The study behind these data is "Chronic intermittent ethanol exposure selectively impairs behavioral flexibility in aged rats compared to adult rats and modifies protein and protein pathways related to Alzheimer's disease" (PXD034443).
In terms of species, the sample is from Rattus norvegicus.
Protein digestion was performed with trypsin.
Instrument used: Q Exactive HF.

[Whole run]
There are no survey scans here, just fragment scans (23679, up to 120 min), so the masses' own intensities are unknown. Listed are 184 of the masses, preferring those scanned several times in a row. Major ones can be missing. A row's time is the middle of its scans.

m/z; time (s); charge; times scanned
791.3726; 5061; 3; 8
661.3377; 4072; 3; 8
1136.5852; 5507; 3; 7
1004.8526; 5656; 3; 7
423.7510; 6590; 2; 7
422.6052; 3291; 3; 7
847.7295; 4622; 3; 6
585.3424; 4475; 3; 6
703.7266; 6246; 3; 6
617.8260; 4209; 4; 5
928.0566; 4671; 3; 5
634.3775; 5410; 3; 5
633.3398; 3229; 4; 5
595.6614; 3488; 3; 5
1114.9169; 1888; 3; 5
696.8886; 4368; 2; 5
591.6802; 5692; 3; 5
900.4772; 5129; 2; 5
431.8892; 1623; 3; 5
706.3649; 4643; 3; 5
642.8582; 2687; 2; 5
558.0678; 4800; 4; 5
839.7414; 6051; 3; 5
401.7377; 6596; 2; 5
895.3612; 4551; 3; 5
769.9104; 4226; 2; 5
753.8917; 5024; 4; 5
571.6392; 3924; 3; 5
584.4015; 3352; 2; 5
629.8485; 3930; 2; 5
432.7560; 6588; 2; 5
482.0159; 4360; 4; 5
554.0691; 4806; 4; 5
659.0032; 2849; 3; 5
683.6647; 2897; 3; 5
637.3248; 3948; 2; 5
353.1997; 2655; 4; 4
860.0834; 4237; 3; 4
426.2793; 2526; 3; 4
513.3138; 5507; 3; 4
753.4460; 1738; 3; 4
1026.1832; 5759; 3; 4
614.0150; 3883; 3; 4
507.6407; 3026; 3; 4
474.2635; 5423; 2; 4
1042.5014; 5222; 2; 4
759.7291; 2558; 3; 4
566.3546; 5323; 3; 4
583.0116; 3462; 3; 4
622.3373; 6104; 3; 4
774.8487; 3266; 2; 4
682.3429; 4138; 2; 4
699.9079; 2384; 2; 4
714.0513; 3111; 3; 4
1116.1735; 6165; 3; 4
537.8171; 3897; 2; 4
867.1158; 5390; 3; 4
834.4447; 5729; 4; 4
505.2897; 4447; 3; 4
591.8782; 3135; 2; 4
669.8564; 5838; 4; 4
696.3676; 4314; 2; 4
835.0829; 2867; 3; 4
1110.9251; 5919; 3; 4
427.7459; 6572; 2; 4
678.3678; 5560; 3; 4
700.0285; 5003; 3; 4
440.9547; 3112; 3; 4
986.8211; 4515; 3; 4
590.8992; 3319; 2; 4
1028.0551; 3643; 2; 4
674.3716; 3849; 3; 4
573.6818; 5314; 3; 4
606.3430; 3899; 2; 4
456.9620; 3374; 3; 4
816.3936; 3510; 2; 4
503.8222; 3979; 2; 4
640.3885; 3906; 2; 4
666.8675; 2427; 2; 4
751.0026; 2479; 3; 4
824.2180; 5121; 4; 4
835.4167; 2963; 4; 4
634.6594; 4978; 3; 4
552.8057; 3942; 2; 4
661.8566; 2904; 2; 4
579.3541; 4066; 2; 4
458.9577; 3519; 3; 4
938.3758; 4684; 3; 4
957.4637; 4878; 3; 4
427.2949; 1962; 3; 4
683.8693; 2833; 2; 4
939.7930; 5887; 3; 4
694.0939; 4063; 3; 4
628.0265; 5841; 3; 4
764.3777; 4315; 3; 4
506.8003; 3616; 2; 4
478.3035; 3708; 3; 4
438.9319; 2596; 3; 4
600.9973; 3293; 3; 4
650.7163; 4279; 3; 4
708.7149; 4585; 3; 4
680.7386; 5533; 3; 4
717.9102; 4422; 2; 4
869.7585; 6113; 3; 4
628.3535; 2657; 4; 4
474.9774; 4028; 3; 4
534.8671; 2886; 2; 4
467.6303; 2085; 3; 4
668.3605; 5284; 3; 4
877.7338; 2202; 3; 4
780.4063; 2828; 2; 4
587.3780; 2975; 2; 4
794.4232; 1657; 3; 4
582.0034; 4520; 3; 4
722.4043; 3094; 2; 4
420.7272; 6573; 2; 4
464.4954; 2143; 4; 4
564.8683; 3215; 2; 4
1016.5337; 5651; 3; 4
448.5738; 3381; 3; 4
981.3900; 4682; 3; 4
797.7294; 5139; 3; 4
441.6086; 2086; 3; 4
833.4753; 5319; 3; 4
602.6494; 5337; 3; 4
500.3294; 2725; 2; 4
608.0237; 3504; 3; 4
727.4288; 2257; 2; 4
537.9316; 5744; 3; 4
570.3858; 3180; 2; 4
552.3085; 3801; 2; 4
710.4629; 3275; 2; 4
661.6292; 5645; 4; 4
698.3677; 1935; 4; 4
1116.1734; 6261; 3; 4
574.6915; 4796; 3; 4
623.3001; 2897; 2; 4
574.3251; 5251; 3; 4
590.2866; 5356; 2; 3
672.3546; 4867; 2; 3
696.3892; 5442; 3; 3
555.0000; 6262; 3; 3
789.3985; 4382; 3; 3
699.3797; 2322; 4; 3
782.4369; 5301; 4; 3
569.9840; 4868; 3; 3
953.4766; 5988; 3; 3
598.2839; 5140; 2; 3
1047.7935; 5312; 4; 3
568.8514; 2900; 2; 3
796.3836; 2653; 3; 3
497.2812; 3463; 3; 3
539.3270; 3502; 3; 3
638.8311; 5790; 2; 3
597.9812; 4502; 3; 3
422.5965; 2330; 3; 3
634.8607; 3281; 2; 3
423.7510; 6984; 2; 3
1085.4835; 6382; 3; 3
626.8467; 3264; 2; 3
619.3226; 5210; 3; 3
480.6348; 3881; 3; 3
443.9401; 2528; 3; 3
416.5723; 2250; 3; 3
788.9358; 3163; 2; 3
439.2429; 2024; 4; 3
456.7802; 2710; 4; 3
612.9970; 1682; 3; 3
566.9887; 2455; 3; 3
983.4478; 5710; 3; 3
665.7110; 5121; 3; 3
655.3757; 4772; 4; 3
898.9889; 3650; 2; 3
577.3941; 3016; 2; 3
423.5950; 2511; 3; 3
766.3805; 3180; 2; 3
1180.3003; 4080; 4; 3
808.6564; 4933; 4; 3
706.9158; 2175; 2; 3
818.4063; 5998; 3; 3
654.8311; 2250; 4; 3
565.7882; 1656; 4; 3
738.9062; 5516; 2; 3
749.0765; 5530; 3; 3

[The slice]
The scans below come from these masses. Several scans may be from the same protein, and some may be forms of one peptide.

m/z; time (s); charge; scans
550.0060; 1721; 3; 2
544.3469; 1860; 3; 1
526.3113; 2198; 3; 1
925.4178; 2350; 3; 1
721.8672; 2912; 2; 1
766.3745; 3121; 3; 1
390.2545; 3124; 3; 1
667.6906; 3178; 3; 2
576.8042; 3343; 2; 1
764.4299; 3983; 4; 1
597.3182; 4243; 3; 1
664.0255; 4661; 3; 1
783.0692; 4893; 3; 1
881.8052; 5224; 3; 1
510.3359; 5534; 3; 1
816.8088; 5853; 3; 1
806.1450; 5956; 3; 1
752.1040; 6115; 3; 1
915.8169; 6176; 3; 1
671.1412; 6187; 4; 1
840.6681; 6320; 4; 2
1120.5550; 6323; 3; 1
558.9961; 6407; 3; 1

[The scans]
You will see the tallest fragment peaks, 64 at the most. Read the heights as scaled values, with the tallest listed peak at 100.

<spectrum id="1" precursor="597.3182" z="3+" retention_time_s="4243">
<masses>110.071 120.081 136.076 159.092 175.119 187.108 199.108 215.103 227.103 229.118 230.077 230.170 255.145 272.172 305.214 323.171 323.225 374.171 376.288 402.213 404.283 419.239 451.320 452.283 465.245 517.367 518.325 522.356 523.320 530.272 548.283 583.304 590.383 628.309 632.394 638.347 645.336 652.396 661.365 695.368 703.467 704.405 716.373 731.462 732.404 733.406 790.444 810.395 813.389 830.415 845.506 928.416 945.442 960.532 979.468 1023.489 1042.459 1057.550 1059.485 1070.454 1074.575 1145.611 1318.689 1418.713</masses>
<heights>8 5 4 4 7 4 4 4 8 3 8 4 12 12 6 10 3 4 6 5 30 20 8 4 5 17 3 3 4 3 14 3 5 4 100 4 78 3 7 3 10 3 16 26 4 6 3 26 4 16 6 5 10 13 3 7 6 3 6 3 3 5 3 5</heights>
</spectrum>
Explained peaks: [(175.119, "y1 +R"), (272.172, "y2 +P"), (419.239, "y3 +F"), (548.283, "y4 +E"), (645.336, "y5 +P"), (323.171, "y5++"), (716.373, "y6 +A"), (830.415, "y7 +N"), (945.442, "y8 +D"), (1059.485, "y9 +N"), (404.283, "b1 +[TMTpro]-V"), (517.367, "b2 +L"), (632.394, "b3 +D"), (731.462, "b4 +V"), (845.506, "b5 +N"), (960.532, "b6 +D"), (1074.575, "b7 +N"), (1145.611, "b8 +A"), (255.145, "y2-NH3"), (402.213, "y3-NH3"), (530.272, "y4-H2O"), (628.309, "y5-NH3"), (813.389, "y7-NH3"), (928.416, "y8-NH3"), (1042.459, "y9-NH3"), (1057.550, "b7-NH3"), (376.288, "a1"), (703.467, "a4"), (187.108, "int DV-CO"), (199.108, "int PE-CO"), (215.103, "int DV"), (227.103, "int PE"), (229.118, "int LD"), (230.077, "int ND"), (374.171, "int PEF"), (120.081, "immonium F"), (305.214, "tag ion")]
Assignment: [TMTpro]-VLDVNDNAPEFPR [0.99]

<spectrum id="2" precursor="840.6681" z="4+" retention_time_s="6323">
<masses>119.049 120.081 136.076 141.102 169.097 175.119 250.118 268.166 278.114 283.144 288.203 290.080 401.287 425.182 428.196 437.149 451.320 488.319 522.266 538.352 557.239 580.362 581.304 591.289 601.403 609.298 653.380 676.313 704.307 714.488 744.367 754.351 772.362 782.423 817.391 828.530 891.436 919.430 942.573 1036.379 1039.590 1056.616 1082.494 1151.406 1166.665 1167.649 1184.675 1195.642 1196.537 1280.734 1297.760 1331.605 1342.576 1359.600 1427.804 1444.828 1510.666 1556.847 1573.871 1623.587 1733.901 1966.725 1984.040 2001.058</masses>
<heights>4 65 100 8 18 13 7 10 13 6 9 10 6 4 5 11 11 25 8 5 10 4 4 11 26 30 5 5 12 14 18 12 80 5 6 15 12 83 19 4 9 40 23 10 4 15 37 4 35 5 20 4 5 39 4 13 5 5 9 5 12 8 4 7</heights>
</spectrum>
Explained peaks: [(175.119, "y1 +R"), (288.203, "y2 +I"), (401.287, "y3 +I"), (488.319, "y4 +S"), (601.403, "y5 +L"), (714.488, "y6 +L"), (828.530, "y7 +N"), (942.573, "y8 +N"), (1056.616, "y9 +N"), (1184.675, "y10 +Q"), (1297.760, "y11 +L"), (1444.828, "y12 +F"), (1573.871, "y13 +E"), (1733.901, "y14 +C[Carbamidomethyl]"), (2001.058, "y17 +PAV"), (522.266, "b2 +[TMTpro]-GC[Carbamidomethyl]"), (609.298, "b3 +S"), (772.362, "b4 +Y"), (919.430, "b5 +F"), (1082.494, "b6 +Y"), (1196.537, "b7 +N"), (1359.600, "b8 +Y"), (1039.590, "y9-NH3"), (1166.665, "y10-H2O"), (1167.649, "y10-NH3"), (1280.734, "y11-NH3"), (1427.804, "y12-NH3"), (1556.847, "y13-NH3"), (1984.040, "y17-NH3"), (591.289, "b3-H2O"), (754.351, "b4-H2O"), (1342.576, "b8-NH3"), (1510.666, "b10-NH3"), (581.304, "a3"), (744.367, "a4"), (891.436, "a5"), (1331.605, "a8"), (141.102, "int PA-CO"), (169.097, "int PA"), (250.118, "int YN-CO"), (268.166, "int PAV"), (278.114, "int YN"), (290.080, "int C[Carbamidomethyl]E"), (425.182, "int FYN"), (428.196, "int PAVC[Carbamidomethyl]"), (437.149, "int C[Carbamidomethyl]EF"), (557.239, "int PAVC[Carbamidomethyl]E"), (704.307, "int PAVC[Carbamidomethyl]EF"), (120.081, "immonium F"), (136.076, "immonium Y")]
Assignment: [TMTpro]-GC[Carbamidomethyl]SYFYNYPAVC[Carbamidomethyl]EFLQNNNLLSIIR [0.99]

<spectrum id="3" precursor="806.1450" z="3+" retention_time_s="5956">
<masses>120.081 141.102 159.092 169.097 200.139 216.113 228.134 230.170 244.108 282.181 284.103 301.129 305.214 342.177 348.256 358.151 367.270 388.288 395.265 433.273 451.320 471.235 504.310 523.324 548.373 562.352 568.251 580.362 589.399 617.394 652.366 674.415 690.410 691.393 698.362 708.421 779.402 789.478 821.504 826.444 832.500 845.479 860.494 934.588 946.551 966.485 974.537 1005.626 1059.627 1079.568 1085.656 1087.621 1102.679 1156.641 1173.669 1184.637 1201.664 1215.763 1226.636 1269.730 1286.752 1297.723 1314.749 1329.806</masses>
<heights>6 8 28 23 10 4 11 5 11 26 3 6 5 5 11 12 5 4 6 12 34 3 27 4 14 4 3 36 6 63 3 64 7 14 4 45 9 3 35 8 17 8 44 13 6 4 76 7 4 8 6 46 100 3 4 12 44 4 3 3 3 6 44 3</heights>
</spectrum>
Explained peaks: [(451.320, "y1 +K[TMTpro]"), (580.362, "y2 +E"), (708.421, "y3 +Q"), (821.504, "y4 +L"), (934.588, "y5 +L"), (1005.626, "y6 +A"), (1102.679, "y7 +P"), (1215.763, "y8 +I"), (1329.806, "y9 +N"), (433.273, "b1 +[TMTpro]-Q"), (504.310, "b2 +A"), (617.394, "b3 +I"), (674.415, "b4 +G"), (860.494, "b5 +W"), (974.537, "b6 +N"), (1087.621, "b7 +I"), (1201.664, "b8 +N"), (1314.749, "b9 +I"), (562.352, "y2-H2O"), (690.410, "y3-H2O"), (691.393, "y3-NH3"), (1085.656, "y7-NH3"), (1184.637, "b8-NH3"), (1297.723, "b9-NH3"), (589.399, "a3"), (832.500, "a5"), (1059.627, "a7"), (1173.669, "a8"), (1286.752, "a9"), (141.102, "int PA-CO"), (169.097, "int PA"), (200.139, "int NI-CO"), (216.113, "int GW-CO"), (228.134, "int NI"), (244.108, "int GW"), (282.181, "int IPA"), (301.129, "int WN"), (342.177, "int NIN"), (358.151, "int GWN"), (395.265, "int IPAL"), (471.235, "int IGWN"), (523.324, "int PALLQ"), (652.366, "int PALLQE"), (159.092, "immonium W"), (305.214, "tag ion")]
Assignment: [TMTpro]-QAIGWNINIPALLQEK[TMTpro] [0.99]

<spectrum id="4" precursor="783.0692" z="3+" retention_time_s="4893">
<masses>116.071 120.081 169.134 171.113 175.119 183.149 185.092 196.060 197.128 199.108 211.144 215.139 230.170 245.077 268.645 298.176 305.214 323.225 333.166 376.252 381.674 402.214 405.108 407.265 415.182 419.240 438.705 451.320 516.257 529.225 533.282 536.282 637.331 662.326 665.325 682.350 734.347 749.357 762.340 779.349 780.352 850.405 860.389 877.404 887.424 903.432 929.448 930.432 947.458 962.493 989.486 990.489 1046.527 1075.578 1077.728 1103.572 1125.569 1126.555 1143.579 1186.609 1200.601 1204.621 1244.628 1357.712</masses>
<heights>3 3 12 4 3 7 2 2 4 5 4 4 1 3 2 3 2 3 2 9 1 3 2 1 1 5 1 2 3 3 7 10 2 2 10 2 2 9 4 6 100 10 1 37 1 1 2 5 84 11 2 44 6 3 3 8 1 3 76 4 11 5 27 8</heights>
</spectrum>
Explained peaks: [(175.119, "y1 +R"), (419.240, "y3 +PF"), (533.282, "y4 +N"), (662.326, "y5 +E"), (749.357, "y6 +S"), (850.405, "y7 +T"), (947.458, "y8 +P"), (1046.527, "y9 +V"), (1143.579, "y10 +P"), (1244.628, "y11 +T"), (1357.712, "y12 +I"), (376.252, "b1 +[TMTpro]-A"), (536.282, "b2 +C[Carbamidomethyl]"), (665.325, "b3 +E"), (780.352, "b4 +D"), (877.404, "b5 +P"), (990.489, "b6 +L"), (1103.572, "b7 +I"), (1204.621, "b8 +T"), (402.214, "y3-NH3"), (516.257, "y4-NH3"), (929.448, "y8-H2O"), (930.432, "y8-NH3"), (1125.569, "y10-H2O"), (1126.555, "y10-NH3"), (762.340, "b4-H2O"), (1186.609, "b8-H2O"), (637.331, "a3"), (962.493, "a6"), (1075.578, "a7"), (169.134, "int PV-CO"), (171.113, "int TP-CO"), (183.149, "int PL-CO"), (197.128, "int PV"), (199.108, "int TP"), (211.144, "int PL"), (215.139, "int IT"), (245.077, "int ED"), (298.176, "int TPV"), (405.108, "int C[Carbamidomethyl]ED"), (415.182, "int PTSE"), (529.225, "int PTSEN"), (120.081, "immonium F"), (305.214, "tag ion")]
Assignment: [TMTpro]-AC[Carbamidomethyl]EDPLITPVPTSENPFR [0.99]

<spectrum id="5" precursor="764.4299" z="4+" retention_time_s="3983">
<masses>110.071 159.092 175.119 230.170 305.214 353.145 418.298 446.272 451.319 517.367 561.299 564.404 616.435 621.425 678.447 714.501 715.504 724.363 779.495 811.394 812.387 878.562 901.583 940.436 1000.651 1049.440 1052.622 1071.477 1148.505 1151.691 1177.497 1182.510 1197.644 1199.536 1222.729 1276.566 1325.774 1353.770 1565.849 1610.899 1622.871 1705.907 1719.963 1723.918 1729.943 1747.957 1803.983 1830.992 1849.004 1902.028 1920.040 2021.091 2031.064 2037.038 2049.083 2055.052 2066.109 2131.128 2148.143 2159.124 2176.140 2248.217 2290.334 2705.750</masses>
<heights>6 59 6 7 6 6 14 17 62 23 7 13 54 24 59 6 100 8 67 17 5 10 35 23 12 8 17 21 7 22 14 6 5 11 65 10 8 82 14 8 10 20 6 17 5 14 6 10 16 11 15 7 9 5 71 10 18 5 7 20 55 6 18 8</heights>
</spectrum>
Explained peaks: [(451.319, "y1 +K[TMTpro]"), (564.404, "y2 +I"), (621.425, "y3 +G"), (678.447, "y4 +G"), (779.495, "y5 +T"), (878.562, "y6 +V"), (2055.052, "y17"), (418.298, "b1 +[TMTpro]-I"), (517.367, "b2 +V"), (616.435, "b3 +V"), (715.504, "b4 +V"), (901.583, "b5 +W"), (1000.651, "b6 +V"), (1610.899, "b12"), (1747.957, "b13 +H"), (1849.004, "b14 +T"), (1920.040, "b15 +A"), (2049.083, "b16 +E"), (2037.038, "y17-H2O"), (1729.943, "b13-H2O"), (1830.992, "b14-H2O"), (1902.028, "b15-H2O"), (2031.064, "b16-H2O"), (2159.124, "b17-H2O"), (1719.963, "a13"), (2021.091, "a16"), (110.071, "immonium H"), (159.092, "immonium W"), (305.214, "tag ion")]
Assignment: [TMTpro]-IVVVWVGTNNHSHTAEQVTGGIK[TMTpro] [0.99]

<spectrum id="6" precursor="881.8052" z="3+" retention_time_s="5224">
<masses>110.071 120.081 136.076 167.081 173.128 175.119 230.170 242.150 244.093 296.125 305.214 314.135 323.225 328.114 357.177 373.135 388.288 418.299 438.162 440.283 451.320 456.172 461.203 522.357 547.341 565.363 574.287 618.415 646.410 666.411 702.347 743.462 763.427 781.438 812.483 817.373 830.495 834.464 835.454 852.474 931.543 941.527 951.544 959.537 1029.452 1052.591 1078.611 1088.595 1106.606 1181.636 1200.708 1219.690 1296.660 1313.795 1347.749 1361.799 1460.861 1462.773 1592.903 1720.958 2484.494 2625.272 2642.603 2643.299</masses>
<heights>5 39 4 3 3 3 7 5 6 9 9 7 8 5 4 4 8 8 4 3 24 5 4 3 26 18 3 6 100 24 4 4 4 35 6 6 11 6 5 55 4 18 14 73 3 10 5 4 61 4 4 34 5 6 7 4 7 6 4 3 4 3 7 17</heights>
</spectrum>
Explained peaks: [(451.320, "y1 +K[TMTpro]"), (565.363, "y2 +N"), (666.411, "y3 +T"), (781.438, "y4 +D"), (852.474, "y5 +A"), (951.544, "y6 +V"), (1052.591, "y7 +T"), (1181.636, "y8 +E"), (1296.660, "y9 +D"), (418.299, "b1 +[TMTpro]-L"), (547.341, "b2 +E"), (646.410, "b3 +V"), (743.462, "b4 +P"), (830.495, "b5 +S"), (959.537, "b6 +E"), (1106.606, "b7 +F"), (1219.690, "b8 +L"), (1347.749, "b9 +Q"), (1462.773, "b10 +D"), (763.427, "y4-H2O"), (834.464, "y5-H2O"), (835.454, "y5-NH3"), (812.483, "b5-H2O"), (941.527, "b6-H2O"), (1088.595, "b7-H2O"), (618.415, "a3"), (931.543, "a6"), (1078.611, "a7"), (242.150, "int LQ"), (244.093, "int QD"), (296.125, "int PSE-H2O"), (314.135, "int PSE"), (357.177, "int LQD"), (373.135, "int QDE"), (461.203, "int PSEF"), (574.287, "int PSEFL"), (702.347, "int PSEFLQ"), (120.081, "immonium F"), (305.214, "tag ion")]
Assignment: [TMTpro]-LEVPSEFLQDETVADTNK[TMTpro] [0.99]

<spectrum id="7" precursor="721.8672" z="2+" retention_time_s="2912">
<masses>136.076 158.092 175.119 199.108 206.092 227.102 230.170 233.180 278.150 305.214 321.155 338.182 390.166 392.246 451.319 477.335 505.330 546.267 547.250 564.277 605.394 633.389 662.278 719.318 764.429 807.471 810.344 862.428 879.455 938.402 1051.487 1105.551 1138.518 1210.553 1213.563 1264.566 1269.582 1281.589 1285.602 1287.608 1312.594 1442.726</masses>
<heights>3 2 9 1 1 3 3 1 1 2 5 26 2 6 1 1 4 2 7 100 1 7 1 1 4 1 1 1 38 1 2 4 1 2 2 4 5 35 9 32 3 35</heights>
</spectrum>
Explained peaks: nothing assigned
Assignment: no confident match

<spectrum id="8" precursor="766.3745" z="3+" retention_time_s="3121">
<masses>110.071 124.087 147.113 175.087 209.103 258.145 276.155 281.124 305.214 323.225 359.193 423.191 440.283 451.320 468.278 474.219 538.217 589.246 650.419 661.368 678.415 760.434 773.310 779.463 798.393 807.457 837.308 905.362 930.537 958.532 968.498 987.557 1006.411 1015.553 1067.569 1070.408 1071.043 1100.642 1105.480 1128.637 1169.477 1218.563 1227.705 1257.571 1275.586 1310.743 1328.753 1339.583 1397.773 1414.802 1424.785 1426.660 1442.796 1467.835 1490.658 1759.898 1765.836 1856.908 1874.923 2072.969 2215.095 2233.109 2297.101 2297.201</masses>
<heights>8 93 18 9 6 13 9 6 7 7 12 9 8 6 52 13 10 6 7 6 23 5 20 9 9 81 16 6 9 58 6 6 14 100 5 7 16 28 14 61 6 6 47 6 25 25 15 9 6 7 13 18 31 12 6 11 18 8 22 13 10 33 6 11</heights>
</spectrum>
Explained peaks: nothing assigned
Assignment: no peptide assigned

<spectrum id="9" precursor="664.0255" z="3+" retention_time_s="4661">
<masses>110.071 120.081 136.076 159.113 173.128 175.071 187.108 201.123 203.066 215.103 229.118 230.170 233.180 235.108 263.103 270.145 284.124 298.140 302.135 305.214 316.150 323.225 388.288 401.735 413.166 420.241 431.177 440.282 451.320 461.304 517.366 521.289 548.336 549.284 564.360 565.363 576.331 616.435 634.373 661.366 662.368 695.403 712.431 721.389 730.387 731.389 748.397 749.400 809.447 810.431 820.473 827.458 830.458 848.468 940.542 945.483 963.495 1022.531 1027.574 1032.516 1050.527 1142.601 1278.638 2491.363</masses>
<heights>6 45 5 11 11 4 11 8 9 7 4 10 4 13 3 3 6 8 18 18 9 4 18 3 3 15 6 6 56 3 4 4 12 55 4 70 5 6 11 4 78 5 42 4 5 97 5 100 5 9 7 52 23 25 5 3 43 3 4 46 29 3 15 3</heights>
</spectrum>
Explained peaks: [(451.320, "y1 +K[TMTpro]"), (565.363, "y2 +N"), (712.431, "y3 +F"), (827.458, "y4 +D"), (940.542, "y5 +L"), (1027.574, "y6 +S"), (1142.601, "y7 +D"), (721.389, "y10++ +ISV"), (420.241, "b1 +[TMTpro]-D"), (549.284, "b2 +E"), (662.368, "b3 +I"), (749.400, "b4 +S"), (848.468, "b5 +V"), (963.495, "b6 +D"), (1050.527, "b7 +S"), (1278.638, "b9 +LD"), (548.336, "y2-NH3"), (695.403, "y3-NH3"), (809.447, "y4-H2O"), (810.431, "y4-NH3"), (731.389, "b4-H2O"), (830.458, "b5-H2O"), (945.483, "b6-H2O"), (1032.516, "b7-H2O"), (521.289, "a2"), (634.373, "a3"), (820.473, "a5"), (1022.531, "a7"), (159.113, "int SV-CO"), (173.128, "int IS-CO"), (175.071, "int DS-CO"), (187.108, "int SV"), (201.123, "int IS"), (203.066, "int DS"), (215.103, "int VD"), (229.118, "int LD"), (235.108, "int DF-CO"), (263.103, "int DF"), (284.124, "int SVD-H2O"), (298.140, "int DSL-H2O"), (302.135, "int SVD"), (316.150, "int DSL"), (431.177, "int DSLD"), (120.081, "immonium F"), (305.214, "tag ion")]
Assignment: [TMTpro]-DEISVDSLDFNK[TMTpro] [0.99]

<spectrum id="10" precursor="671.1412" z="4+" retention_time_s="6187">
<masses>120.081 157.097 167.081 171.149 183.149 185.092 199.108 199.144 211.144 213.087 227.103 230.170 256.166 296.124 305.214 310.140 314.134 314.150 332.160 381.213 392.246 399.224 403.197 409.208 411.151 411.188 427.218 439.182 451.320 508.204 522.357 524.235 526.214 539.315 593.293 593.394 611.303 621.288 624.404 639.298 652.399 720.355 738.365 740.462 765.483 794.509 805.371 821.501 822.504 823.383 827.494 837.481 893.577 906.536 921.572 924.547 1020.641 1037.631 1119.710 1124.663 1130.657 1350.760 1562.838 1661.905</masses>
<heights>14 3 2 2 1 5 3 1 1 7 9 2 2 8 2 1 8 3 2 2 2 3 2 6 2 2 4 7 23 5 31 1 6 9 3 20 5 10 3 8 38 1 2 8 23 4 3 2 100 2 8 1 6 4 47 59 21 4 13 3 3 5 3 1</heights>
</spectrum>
Explained peaks: [(451.320, "y1 +K[TMTpro]"), (522.357, "y2 +A"), (593.394, "y3 +A"), (740.462, "y4 +F"), (827.494, "y5 +S"), (924.547, "y6 +P"), (1037.631, "y7 +L"), (1124.663, "y8 +S"), (1350.760, "y10 +PE"), (1562.838, "y12 +PD"), (1661.905, "y13 +V"), (392.246, "b1 +[TMTpro]-S"), (539.315, "b2 +F"), (652.399, "b3 +L"), (765.483, "b4 +I"), (822.504, "b5 +G"), (921.572, "b6 +V"), (1020.641, "b7 +V"), (1119.710, "b8 +V"), (906.536, "y6-H2O"), (624.404, "a3"), (794.509, "a5"), (893.577, "a6"), (157.097, "int GV"), (167.081, "int PS-H2O"), (171.149, "int VV-CO"), (183.149, "int LP-CO"), (185.092, "int PS"), (199.108, "int PE-CO"), (199.144, "int VV"), (211.144, "int LP"), (213.087, "int PD"), (227.103, "int PE"), (256.166, "int GVV"), (296.124, "int PES-H2O"), (310.140, "int PDP"), (314.134, "int PES"), (314.150, "int PSF-H2O"), (332.160, "int PSF"), (403.197, "int PSFA"), (409.208, "int VPDP"), (427.218, "int PESL"), (439.182, "int PDPE"), (526.214, "int PDPES"), (611.303, "int PESLPS"), (639.298, "int PDPESL"), (120.081, "immonium F"), (305.214, "tag ion")]
Assignment: [TMTpro]-SFLIGVVVPDPESLPSFAAK[TMTpro] [0.99]

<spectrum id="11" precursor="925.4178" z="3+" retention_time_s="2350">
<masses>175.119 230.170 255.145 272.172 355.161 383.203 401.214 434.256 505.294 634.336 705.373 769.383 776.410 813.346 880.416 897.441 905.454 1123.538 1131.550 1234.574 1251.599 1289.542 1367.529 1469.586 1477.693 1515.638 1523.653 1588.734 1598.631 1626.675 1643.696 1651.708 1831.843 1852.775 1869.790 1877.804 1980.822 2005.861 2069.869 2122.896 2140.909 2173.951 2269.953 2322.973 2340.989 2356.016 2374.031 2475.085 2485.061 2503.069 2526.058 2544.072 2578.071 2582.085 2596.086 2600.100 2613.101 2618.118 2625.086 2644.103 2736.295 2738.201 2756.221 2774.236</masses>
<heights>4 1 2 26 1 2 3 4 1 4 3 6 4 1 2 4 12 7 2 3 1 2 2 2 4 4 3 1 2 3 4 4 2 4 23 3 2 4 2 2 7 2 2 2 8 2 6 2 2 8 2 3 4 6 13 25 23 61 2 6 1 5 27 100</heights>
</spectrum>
Explained peaks: nothing assigned
Assignment: no peptide assigned

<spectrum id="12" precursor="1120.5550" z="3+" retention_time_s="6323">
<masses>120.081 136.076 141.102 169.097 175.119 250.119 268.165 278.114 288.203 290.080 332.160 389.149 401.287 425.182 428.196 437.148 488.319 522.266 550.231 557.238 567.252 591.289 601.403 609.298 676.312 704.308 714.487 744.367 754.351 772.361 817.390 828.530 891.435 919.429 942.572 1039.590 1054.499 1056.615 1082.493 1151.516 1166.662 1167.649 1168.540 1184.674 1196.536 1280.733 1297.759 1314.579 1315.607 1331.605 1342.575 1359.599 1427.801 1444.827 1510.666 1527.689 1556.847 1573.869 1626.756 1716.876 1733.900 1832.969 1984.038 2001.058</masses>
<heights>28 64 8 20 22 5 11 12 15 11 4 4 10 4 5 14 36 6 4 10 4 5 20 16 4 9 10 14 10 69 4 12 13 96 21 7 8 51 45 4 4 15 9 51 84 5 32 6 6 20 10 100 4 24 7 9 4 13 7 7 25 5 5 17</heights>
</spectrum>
Same neutral mass as scan 2, in a different charge state and at about the same time. Shared peaks include that scan's y8, y9, y10, y11, y12, y13, y14 and y17.
Explained peaks: [(175.119, "y1 +R"), (288.203, "y2 +I"), (401.287, "y3 +I"), (488.319, "y4 +S"), (601.403, "y5 +L"), (714.487, "y6 +L"), (828.530, "y7 +N"), (942.572, "y8 +N"), (1056.615, "y9 +N"), (1184.674, "y10 +Q"), (1297.759, "y11 +L"), (1444.827, "y12 +F"), (1573.869, "y13 +E"), (1733.900, "y14 +C[Carbamidomethyl]"), (1832.969, "y15 +V"), (2001.058, "y17 +PA"), (522.266, "b2 +[TMTpro]-GC[Carbamidomethyl]"), (609.298, "b3 +S"), (772.361, "b4 +Y"), (919.429, "b5 +F"), (1082.493, "b6 +Y"), (1196.536, "b7 +N"), (1359.599, "b8 +Y"), (1527.689, "b10 +PA"), (1626.756, "b11 +V"), (1039.590, "y9-NH3"), (1166.662, "y10-H2O"), (1167.649, "y10-NH3"), (1280.733, "y11-NH3"), (1427.801, "y12-NH3"), (1556.847, "y13-NH3"), (1716.876, "y14-NH3"), (1984.038, "y17-NH3"), (591.289, "b3-H2O"), (754.351, "b4-H2O"), (1342.575, "b8-NH3"), (1510.666, "b10-NH3"), (744.367, "a4"), (891.435, "a5"), (1054.499, "a6"), (1168.540, "a7"), (1331.605, "a8"), (141.102, "int PA-CO"), (169.097, "int PA"), (250.119, "int YN-CO"), (268.165, "int PAV"), (278.114, "int YN"), (290.080, "int C[Carbamidomethyl]E"), (332.160, "int YPA"), (389.149, "int VC[Carbamidomethyl]E"), (425.182, "int FYN"), (428.196, "int PAVC[Carbamidomethyl]"), (437.148, "int C[Carbamidomethyl]EF"), (550.231, "int C[Carbamidomethyl]EFL"), (557.238, "int PAVC[Carbamidomethyl]E"), (704.308, "int PAVC[Carbamidomethyl]EF"), (120.081, "immonium F"), (136.076, "immonium Y")]
Assignment: [TMTpro]-GC[Carbamidomethyl]SYFYNYPAVC[Carbamidomethyl]EFLQNNNLLSIIR [0.99]

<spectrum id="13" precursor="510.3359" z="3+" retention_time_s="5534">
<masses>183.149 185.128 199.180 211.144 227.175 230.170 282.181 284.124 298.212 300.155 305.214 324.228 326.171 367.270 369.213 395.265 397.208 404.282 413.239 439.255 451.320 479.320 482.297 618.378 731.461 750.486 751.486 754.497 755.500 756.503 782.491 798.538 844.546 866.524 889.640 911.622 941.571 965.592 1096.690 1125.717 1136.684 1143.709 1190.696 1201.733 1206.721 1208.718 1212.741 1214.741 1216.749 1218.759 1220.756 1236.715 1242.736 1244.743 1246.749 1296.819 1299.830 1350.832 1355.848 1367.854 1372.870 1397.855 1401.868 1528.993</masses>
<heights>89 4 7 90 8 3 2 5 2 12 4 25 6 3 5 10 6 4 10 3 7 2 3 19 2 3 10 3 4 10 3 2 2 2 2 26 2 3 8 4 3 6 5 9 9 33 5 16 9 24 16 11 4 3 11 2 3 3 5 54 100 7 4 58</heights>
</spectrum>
Explained peaks: nothing assigned
Assignment: no confident match

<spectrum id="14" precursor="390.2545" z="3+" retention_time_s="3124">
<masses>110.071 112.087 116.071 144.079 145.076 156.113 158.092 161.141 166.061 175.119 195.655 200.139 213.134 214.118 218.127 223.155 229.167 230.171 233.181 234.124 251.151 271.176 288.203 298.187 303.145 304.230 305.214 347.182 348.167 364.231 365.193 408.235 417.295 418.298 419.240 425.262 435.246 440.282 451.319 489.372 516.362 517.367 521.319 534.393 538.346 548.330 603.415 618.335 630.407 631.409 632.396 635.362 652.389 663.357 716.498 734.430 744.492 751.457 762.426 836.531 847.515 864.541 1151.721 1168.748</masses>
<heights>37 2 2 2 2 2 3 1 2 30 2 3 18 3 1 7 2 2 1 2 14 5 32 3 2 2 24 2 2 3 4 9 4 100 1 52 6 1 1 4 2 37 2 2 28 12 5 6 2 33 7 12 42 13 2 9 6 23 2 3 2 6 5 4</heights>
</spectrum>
Explained peaks: [(175.119, "y1 +R"), (288.203, "y2 +L"), (425.262, "y3 +H"), (213.134, "y3++"), (538.346, "y4 +L"), (652.389, "y5 +N"), (751.457, "y6 +V"), (418.298, "b1 +[TMTpro]-L"), (517.367, "b2 +V"), (631.409, "b3 +N"), (744.492, "b4 +L"), (158.092, "y1-NH3"), (271.176, "y2-NH3"), (408.235, "y3-NH3"), (521.319, "y4-NH3"), (635.362, "y5-NH3"), (734.430, "y6-NH3"), (489.372, "a2"), (603.415, "a3"), (716.498, "a4"), (1168.748, "precursor"), (214.118, "int VN"), (223.155, "int LH-CO"), (251.151, "int LH"), (364.231, "int LHL"), (365.193, "int NLH"), (110.071, "immonium H"), (112.087, "immonium R-NH3"), (305.214, "tag ion")]
Assignment: [TMTpro]-LVNLHLR [0.99]

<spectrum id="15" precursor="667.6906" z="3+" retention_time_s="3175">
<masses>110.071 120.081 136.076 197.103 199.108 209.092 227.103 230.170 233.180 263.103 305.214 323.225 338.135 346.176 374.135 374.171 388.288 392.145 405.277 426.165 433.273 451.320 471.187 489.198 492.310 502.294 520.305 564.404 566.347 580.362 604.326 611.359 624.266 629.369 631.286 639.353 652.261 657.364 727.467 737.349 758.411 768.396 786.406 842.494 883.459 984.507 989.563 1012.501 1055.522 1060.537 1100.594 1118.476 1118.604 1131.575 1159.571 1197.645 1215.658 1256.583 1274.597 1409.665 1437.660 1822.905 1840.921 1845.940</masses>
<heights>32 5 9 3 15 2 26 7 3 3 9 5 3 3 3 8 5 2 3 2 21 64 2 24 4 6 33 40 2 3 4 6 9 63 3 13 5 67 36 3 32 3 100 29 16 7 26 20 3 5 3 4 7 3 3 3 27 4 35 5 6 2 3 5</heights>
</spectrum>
Explained peaks: [(451.320, "y1 +K[TMTpro]"), (564.404, "y2 +L"), (727.467, "y3 +Y"), (842.494, "y4 +D"), (989.563, "y5 +F"), (1118.604, "y6 +E"), (1215.658, "y7 +P"), (433.273, "b1 +[TMTpro]-Q"), (520.305, "b2 +S"), (657.364, "b3 +H"), (786.406, "b4 +E"), (883.459, "b5 +P"), (1012.501, "b6 +E"), (1159.571, "b7 +F"), (1274.597, "b8 +D"), (1437.660, "b9 +Y"), (1100.594, "y6-H2O"), (1197.645, "y7-H2O"), (502.294, "b2-H2O"), (639.353, "b3-H2O"), (768.396, "b4-H2O"), (1256.583, "b8-H2O"), (405.277, "a1"), (492.310, "a2"), (629.369, "a3"), (758.411, "a4"), (984.507, "a6"), (1131.575, "a7"), (1409.665, "a9"), (199.108, "int EP-CO"), (209.092, "int EP-H2O"), (227.103, "int EP"), (263.103, "int FD"), (374.135, "int EFD-H2O"), (374.171, "int PEF"), (392.145, "int EFD"), (426.165, "int FDY"), (489.198, "int PEFD"), (652.261, "int PEFDY"), (110.071, "immonium H"), (120.081, "immonium F"), (136.076, "immonium Y"), (305.214, "tag ion")]
Assignment: [TMTpro]-QSHEPEFDYLK[TMTpro] [0.99]

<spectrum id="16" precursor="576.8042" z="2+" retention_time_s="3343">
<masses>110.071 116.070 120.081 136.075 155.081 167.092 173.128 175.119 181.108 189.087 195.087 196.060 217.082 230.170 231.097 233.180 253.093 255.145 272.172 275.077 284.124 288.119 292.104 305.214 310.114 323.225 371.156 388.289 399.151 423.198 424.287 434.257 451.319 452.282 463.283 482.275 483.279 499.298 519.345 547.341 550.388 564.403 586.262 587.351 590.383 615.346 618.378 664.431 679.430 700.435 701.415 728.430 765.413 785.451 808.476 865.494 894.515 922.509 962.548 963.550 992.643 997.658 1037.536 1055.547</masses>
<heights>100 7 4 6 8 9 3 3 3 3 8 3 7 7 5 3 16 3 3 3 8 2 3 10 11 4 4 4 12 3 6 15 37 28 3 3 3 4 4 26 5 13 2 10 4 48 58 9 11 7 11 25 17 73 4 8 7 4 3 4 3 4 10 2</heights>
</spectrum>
Explained peaks: [(116.070, "y1 +P"), (231.097, "y2 +D"), (452.282, "b1 +[TMTpro]-F"), (615.346, "b2 +Y"), (728.430, "b3 +I"), (785.451, "b4 +G"), (922.509, "b5 +H"), (1037.536, "b6 +D"), (424.287, "a1"), (587.351, "a2"), (700.435, "a3"), (894.515, "a5"), (167.092, "int GH-CO"), (195.087, "int GH"), (253.093, "int HD"), (310.114, "int GHD"), (423.198, "int IGHD"), (110.071, "immonium H"), (120.081, "immonium F"), (136.075, "immonium Y"), (305.214, "tag ion")]
Assignment: [TMTpro]-FYIGHDP [0.98]

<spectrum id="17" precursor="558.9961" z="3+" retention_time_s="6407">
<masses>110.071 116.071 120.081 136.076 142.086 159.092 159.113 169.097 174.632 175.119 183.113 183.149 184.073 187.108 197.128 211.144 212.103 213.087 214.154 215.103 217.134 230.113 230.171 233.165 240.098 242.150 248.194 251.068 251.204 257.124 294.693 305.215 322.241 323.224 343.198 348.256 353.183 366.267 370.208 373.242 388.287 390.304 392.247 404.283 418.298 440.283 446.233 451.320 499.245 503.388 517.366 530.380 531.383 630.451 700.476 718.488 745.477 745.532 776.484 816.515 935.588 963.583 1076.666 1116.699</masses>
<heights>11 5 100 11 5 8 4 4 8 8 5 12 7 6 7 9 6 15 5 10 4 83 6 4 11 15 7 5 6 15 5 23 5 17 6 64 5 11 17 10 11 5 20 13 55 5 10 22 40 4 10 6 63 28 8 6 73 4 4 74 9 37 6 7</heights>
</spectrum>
Explained peaks: [(230.113, "y2 +PN"), (343.198, "y3 +L"), (418.298, "b1 +[TMTpro]-L"), (531.383, "b2 +I"), (630.451, "b3 +V"), (745.477, "b4 +D"), (816.515, "b5 +A"), (963.583, "b6 +F"), (1076.666, "b7 +L"), (212.103, "y2-H2O"), (213.087, "y2-NH3"), (390.304, "a1"), (503.388, "a2"), (935.588, "a6"), (183.149, "int LP-CO"), (187.108, "int VD-CO"), (211.144, "int LP"), (214.154, "int LQ-CO"), (215.103, "int VD"), (242.150, "int LQ"), (257.124, "int QQ"), (370.208, "int LQQ"), (120.081, "immonium F"), (305.215, "tag ion")]
Assignment: [TMTpro]-LIVDAFLQQLPN [0.99]

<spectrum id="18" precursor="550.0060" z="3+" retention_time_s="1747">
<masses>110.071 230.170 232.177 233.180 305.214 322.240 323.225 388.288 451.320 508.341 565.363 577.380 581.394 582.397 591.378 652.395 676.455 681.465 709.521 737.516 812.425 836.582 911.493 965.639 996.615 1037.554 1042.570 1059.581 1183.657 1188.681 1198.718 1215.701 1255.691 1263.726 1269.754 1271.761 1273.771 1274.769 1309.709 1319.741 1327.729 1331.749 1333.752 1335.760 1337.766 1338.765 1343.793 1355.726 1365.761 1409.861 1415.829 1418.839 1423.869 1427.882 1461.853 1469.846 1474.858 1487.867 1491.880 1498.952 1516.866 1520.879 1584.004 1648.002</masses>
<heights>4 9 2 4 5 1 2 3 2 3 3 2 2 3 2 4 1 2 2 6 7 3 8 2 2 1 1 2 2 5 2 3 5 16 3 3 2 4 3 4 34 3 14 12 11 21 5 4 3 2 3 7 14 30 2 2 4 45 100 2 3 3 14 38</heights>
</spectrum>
Explained peaks: [(451.320, "y1 +K[TMTpro]"), (508.341, "y2 +G"), (565.363, "y3 +G"), (652.395, "y4 +S"), (812.425, "y5 +C[Carbamidomethyl]"), (911.493, "y6 +V"), (737.516, "b1 +[TMTpro]-K[TMTpro]"), (836.582, "b2 +V"), (996.615, "b3 +C[Carbamidomethyl]"), (709.521, "a1"), (1648.002, "precursor"), (305.214, "tag ion")]
Assignment: [TMTpro]-K[TMTpro]VC[Carbamidomethyl]SGGK[TMTpro] [0.90]

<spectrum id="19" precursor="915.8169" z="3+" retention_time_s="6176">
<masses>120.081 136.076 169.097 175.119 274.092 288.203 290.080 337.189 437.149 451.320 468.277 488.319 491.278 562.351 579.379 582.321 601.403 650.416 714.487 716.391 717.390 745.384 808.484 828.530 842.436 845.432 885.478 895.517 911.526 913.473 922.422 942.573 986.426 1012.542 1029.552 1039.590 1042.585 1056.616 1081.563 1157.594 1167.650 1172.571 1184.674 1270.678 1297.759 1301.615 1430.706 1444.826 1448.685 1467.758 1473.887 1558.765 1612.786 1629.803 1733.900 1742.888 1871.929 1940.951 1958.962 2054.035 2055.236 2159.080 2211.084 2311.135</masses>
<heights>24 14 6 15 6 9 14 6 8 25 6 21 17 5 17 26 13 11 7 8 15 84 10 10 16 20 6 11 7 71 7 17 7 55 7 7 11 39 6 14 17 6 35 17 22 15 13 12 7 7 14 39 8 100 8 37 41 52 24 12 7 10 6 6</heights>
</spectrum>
Compared with scan 12, the neutral mass is about 614.21 Da lighter. The peaks in common include that scan's y6, y7, y8, y9, y10, y11, y12 and y14. Moved by the same mass: scan 12's b6 to 468.277 (b1 here), b7 to 582.321 (b2 here), b8 to 745.384 (b3 here), b10 to 913.473 (b5 here), b11 to 1012.542 (b6 here).
Explained peaks: [(175.119, "y1 +R"), (288.203, "y2 +I"), (488.319, "y4 +SI"), (601.403, "y5 +L"), (714.487, "y6 +L"), (828.530, "y7 +N"), (942.573, "y8 +N"), (1056.616, "y9 +N"), (1184.674, "y10 +Q"), (1297.759, "y11 +L"), (1444.826, "y12 +F"), (1733.900, "y14 +C[Carbamidomethyl]E"), (468.277, "b1 +[TMTpro]-Y"), (582.321, "b2 +N"), (745.384, "b3 +Y"), (842.436, "b4 +P"), (913.473, "b5 +A"), (1012.542, "b6 +V"), (1172.571, "b7 +C[Carbamidomethyl]"), (1301.615, "b8 +E"), (1448.685, "b9 +F"), (1039.590, "y9-NH3"), (1167.650, "y10-NH3"), (717.390, "a3"), (885.478, "a5"), (169.097, "int PA"), (290.080, "int C[Carbamidomethyl]E"), (437.149, "int C[Carbamidomethyl]EF"), (120.081, "immonium F"), (136.076, "immonium Y")]
Assignment: [TMTpro]-YNYPAVC[Carbamidomethyl]EFLQNNNLLSIIR [0.99]

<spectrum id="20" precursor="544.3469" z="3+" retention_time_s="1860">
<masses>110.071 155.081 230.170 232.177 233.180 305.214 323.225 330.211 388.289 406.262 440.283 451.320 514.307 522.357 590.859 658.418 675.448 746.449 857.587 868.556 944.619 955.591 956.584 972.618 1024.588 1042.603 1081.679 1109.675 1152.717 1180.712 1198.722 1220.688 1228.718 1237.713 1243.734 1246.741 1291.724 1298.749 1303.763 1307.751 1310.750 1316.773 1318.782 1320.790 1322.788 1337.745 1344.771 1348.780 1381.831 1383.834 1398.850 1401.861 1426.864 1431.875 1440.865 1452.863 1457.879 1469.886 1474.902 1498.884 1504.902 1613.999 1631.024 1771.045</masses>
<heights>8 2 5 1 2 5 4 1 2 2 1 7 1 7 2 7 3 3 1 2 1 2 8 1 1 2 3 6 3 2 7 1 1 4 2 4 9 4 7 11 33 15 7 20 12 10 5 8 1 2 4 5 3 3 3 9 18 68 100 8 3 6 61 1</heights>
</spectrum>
Explained peaks: [(451.320, "y1 +K[TMTpro]"), (522.357, "y2 +A"), (330.211, "y3++ +H"), (746.449, "y4 +S"), (956.584, "y6 +PL"), (406.262, "b1 +[TMTpro]-T"), (675.448, "b3 +LR"), (972.618, "b6 +PLS"), (1109.675, "b7 +H"), (1180.712, "b8 +A"), (590.859, "b8++"), (658.418, "b3-NH3"), (868.556, "b5-NH3"), (955.591, "b6-NH3"), (944.619, "a6"), (1081.679, "a7"), (1152.717, "a8"), (1631.024, "precursor"), (110.071, "immonium H"), (305.214, "tag ion")]
Assignment: [TMTpro]-TLRPLSHAK[TMTpro] [0.90]

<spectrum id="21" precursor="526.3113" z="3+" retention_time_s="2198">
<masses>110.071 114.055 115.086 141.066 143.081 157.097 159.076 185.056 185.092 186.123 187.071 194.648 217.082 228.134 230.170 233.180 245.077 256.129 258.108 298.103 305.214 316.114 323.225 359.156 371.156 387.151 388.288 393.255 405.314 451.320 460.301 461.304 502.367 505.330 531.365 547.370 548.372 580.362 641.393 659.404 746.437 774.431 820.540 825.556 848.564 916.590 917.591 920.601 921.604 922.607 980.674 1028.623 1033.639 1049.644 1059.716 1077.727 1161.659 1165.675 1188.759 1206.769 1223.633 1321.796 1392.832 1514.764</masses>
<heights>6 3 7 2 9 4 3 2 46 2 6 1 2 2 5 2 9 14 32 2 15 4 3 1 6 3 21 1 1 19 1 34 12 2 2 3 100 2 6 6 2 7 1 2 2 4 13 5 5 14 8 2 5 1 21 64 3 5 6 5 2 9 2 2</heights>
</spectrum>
Explained peaks: [(451.320, "y1 +K[TMTpro]"), (548.372, "y2 +P"), (980.674, "y3 +K[TMTpro]"), (1077.727, "y4 +P"), (1206.769, "y5 +E"), (1321.796, "y6 +D"), (1392.832, "y7 +A"), (114.055, "b1 +[Acetyl]-A"), (185.092, "b2 +A"), (256.129, "b3 +A"), (371.156, "b4 +D"), (1059.716, "y4-H2O"), (1188.759, "y5-H2O"), (157.097, "a2"), (228.134, "a3"), (115.086, "int AA-CO"), (143.081, "int AA"), (159.076, "int AD-CO"), (187.071, "int AD"), (217.082, "int DE-CO"), (245.077, "int DE"), (258.108, "int AAD"), (298.103, "int ADE-H2O"), (316.114, "int ADE"), (387.151, "int AADE"), (641.393, "int EPK[TMTpro]-H2O"), (659.404, "int EPK[TMTpro]"), (774.431, "int DEPK[TMTpro]"), (305.214, "tag ion")]
Assignment: [Acetyl]-AAADEPK[TMTpro]PK[TMTpro] [0.99]

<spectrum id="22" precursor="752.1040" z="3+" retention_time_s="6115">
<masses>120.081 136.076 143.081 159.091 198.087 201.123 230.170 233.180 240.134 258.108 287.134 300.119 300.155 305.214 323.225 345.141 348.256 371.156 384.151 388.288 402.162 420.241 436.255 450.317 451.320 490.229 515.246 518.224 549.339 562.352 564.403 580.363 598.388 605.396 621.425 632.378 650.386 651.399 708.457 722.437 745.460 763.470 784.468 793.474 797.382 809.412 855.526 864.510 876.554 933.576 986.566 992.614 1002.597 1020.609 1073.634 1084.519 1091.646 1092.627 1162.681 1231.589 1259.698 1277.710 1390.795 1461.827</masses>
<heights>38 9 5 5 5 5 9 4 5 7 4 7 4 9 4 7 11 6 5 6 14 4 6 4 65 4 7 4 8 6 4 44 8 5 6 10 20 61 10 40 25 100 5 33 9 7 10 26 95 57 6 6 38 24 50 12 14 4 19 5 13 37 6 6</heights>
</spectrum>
Explained peaks: [(451.320, "y1 +K[TMTpro]"), (580.363, "y2 +E"), (651.399, "y3 +A"), (722.437, "y4 +A"), (793.474, "y5 +A"), (864.510, "y6 +A"), (1092.627, "y8 +DI"), (436.255, "b1 +[TMTpro]-M"), (549.339, "b2 +L"), (650.386, "b3 +T"), (763.470, "b4 +L"), (876.554, "b5 +L"), (933.576, "b6 +G"), (1020.609, "b7 +S"), (1091.646, "b8 +A"), (1162.681, "b9 +A"), (1277.710, "b10 +D"), (1390.795, "b11 +I"), (1461.827, "b12 +A"), (562.352, "y2-H2O"), (632.378, "b3-H2O"), (745.460, "b4-H2O"), (1002.597, "b7-H2O"), (1073.634, "b8-H2O"), (1259.698, "b10-H2O"), (992.614, "a7"), (143.081, "int AA"), (258.108, "int AAD"), (287.134, "int GSAA"), (300.155, "int ADI"), (345.141, "int SAAD"), (305.214, "tag ion")]
Assignment: [TMTpro]-MLTLLGSAADIAAAAEK[TMTpro] [0.99]

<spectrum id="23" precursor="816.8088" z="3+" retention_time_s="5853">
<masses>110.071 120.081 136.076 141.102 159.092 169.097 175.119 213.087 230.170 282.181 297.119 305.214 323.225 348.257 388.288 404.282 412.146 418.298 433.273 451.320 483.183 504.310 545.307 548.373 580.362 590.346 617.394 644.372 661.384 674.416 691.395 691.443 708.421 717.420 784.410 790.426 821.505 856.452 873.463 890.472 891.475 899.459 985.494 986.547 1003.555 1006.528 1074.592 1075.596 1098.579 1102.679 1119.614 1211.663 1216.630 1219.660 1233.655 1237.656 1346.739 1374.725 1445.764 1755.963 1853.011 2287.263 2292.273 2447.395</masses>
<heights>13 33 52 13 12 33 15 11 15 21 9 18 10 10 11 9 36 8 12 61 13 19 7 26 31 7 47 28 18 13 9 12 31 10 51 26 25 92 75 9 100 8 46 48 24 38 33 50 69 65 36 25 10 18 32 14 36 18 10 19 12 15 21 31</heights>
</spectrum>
Against scan 3, the neutral mass is about 31.99 Da heavier. Shared peaks include scan 3's b2, b3, b4, y1, y2, y3, y4 and y7. Shifted by that mass: scan 3's b6 to 1006.528, b7 to 1119.614, b8 to 1233.655, b9 to 1346.739.
Explained peaks: [(451.320, "y1 +K[TMTpro]"), (580.362, "y2 +E"), (708.421, "y3 +Q"), (821.505, "y4 +L"), (1102.679, "y7 +PAL"), (433.273, "b1 +[TMTpro]-Q"), (504.310, "b2 +A"), (617.394, "b3 +I"), (674.416, "b4 +G"), (1006.528, "b6 +W[Dioxidation]N"), (1119.614, "b7 +I"), (1233.655, "b8 +N"), (1346.739, "b9 +I"), (691.395, "y3-NH3"), (1216.630, "b8-NH3"), (282.181, "int IPA"), (159.092, "immonium W"), (305.214, "tag ion")]
Assignment: [TMTpro]-QAIGW[Dioxidation]NINIPALLQEK[TMTpro] [0.90]

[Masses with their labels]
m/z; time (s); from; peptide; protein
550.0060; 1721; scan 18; [TMTpro]-K[TMTpro]VC[Carbamidomethyl]SGGK[TMTpro]; Ppp2r2d
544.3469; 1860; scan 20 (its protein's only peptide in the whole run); [TMTpro]-TLRPLSHAK[TMTpro]; Sh2d5 (rests on one peptide)
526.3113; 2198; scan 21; [Acetyl]-AAADEPK[TMTpro]PK[TMTpro]; Adk
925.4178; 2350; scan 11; no label; -
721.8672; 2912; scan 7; no label; -
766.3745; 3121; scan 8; no label; -
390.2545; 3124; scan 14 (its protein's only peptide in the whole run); [TMTpro]-LVNLHLR; Ftl1 (or a close relative) (rests on one peptide)
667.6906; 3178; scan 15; [TMTpro]-QSHEPEFDYLK[TMTpro]; Ppp2r2d (or a close relative)
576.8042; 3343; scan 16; [TMTpro]-FYIGHDP; Ndufa6
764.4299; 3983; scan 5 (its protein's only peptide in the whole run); [TMTpro]-IVVVWVGTNNHSHTAEQVTGGIK[TMTpro]; Pafah1b3 (rests on one peptide)
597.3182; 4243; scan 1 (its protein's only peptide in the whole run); [TMTpro]-VLDVNDNAPEFPR; Cdh20 (rests on one peptide)
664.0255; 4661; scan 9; [TMTpro]-DEISVDSLDFNK[TMTpro]; Ppp2r2d (or a close relative)
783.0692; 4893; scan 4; [TMTpro]-AC[Carbamidomethyl]EDPLITPVPTSENPFR; Gng3
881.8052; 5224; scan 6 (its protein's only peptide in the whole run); [TMTpro]-LEVPSEFLQDETVADTNK[TMTpro]; Ift81 (rests on one peptide)
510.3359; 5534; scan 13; no label; -
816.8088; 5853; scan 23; [TMTpro]-QAIGW[Dioxidation]NINIPALLQEK[TMTpro]; Wdr37
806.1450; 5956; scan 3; [TMTpro]-QAIGWNINIPALLQEK[TMTpro]; Wdr37
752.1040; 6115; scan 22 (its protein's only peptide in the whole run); [TMTpro]-MLTLLGSAADIAAAAEK[TMTpro]; Dtx3l (rests on one peptide)
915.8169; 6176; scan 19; [TMTpro]-YNYPAVC[Carbamidomethyl]EFLQNNNLLSIIR; Ppp3cb
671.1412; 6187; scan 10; [TMTpro]-SFLIGVVVPDPESLPSFAAK[TMTpro]; Acsl5
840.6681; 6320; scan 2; [TMTpro]-GC[Carbamidomethyl]SYFYNYPAVC[Carbamidomethyl]EFLQNNNLLSIIR; Ppp3cb
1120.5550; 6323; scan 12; [TMTpro]-GC[Carbamidomethyl]SYFYNYPAVC[Carbamidomethyl]EFLQNNNLLSIIR; Ppp3cb
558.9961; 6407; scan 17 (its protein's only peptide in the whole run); [TMTpro]-LIVDAFLQQLPN; Upf2 (rests on one peptide)

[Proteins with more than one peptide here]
- Scans 2, 12 and 19: 2 peptides of Serine/threonine-protein phosphatase 2B catalytic subunit beta isoform (Ppp3cb, P20651). These scans cover residues 264-288 of its 525 residues.
- Scans 9, 15 and 18: 3 peptides of Serine/threonine-protein phosphatase 2A 55 kDa regulatory subunit B delta isoform (Ppp2r2d, P56932). These scans cover residues 84-94, 402-408 and 412-423 of its 453 residues. 2 of the peptides could also come from a close relative.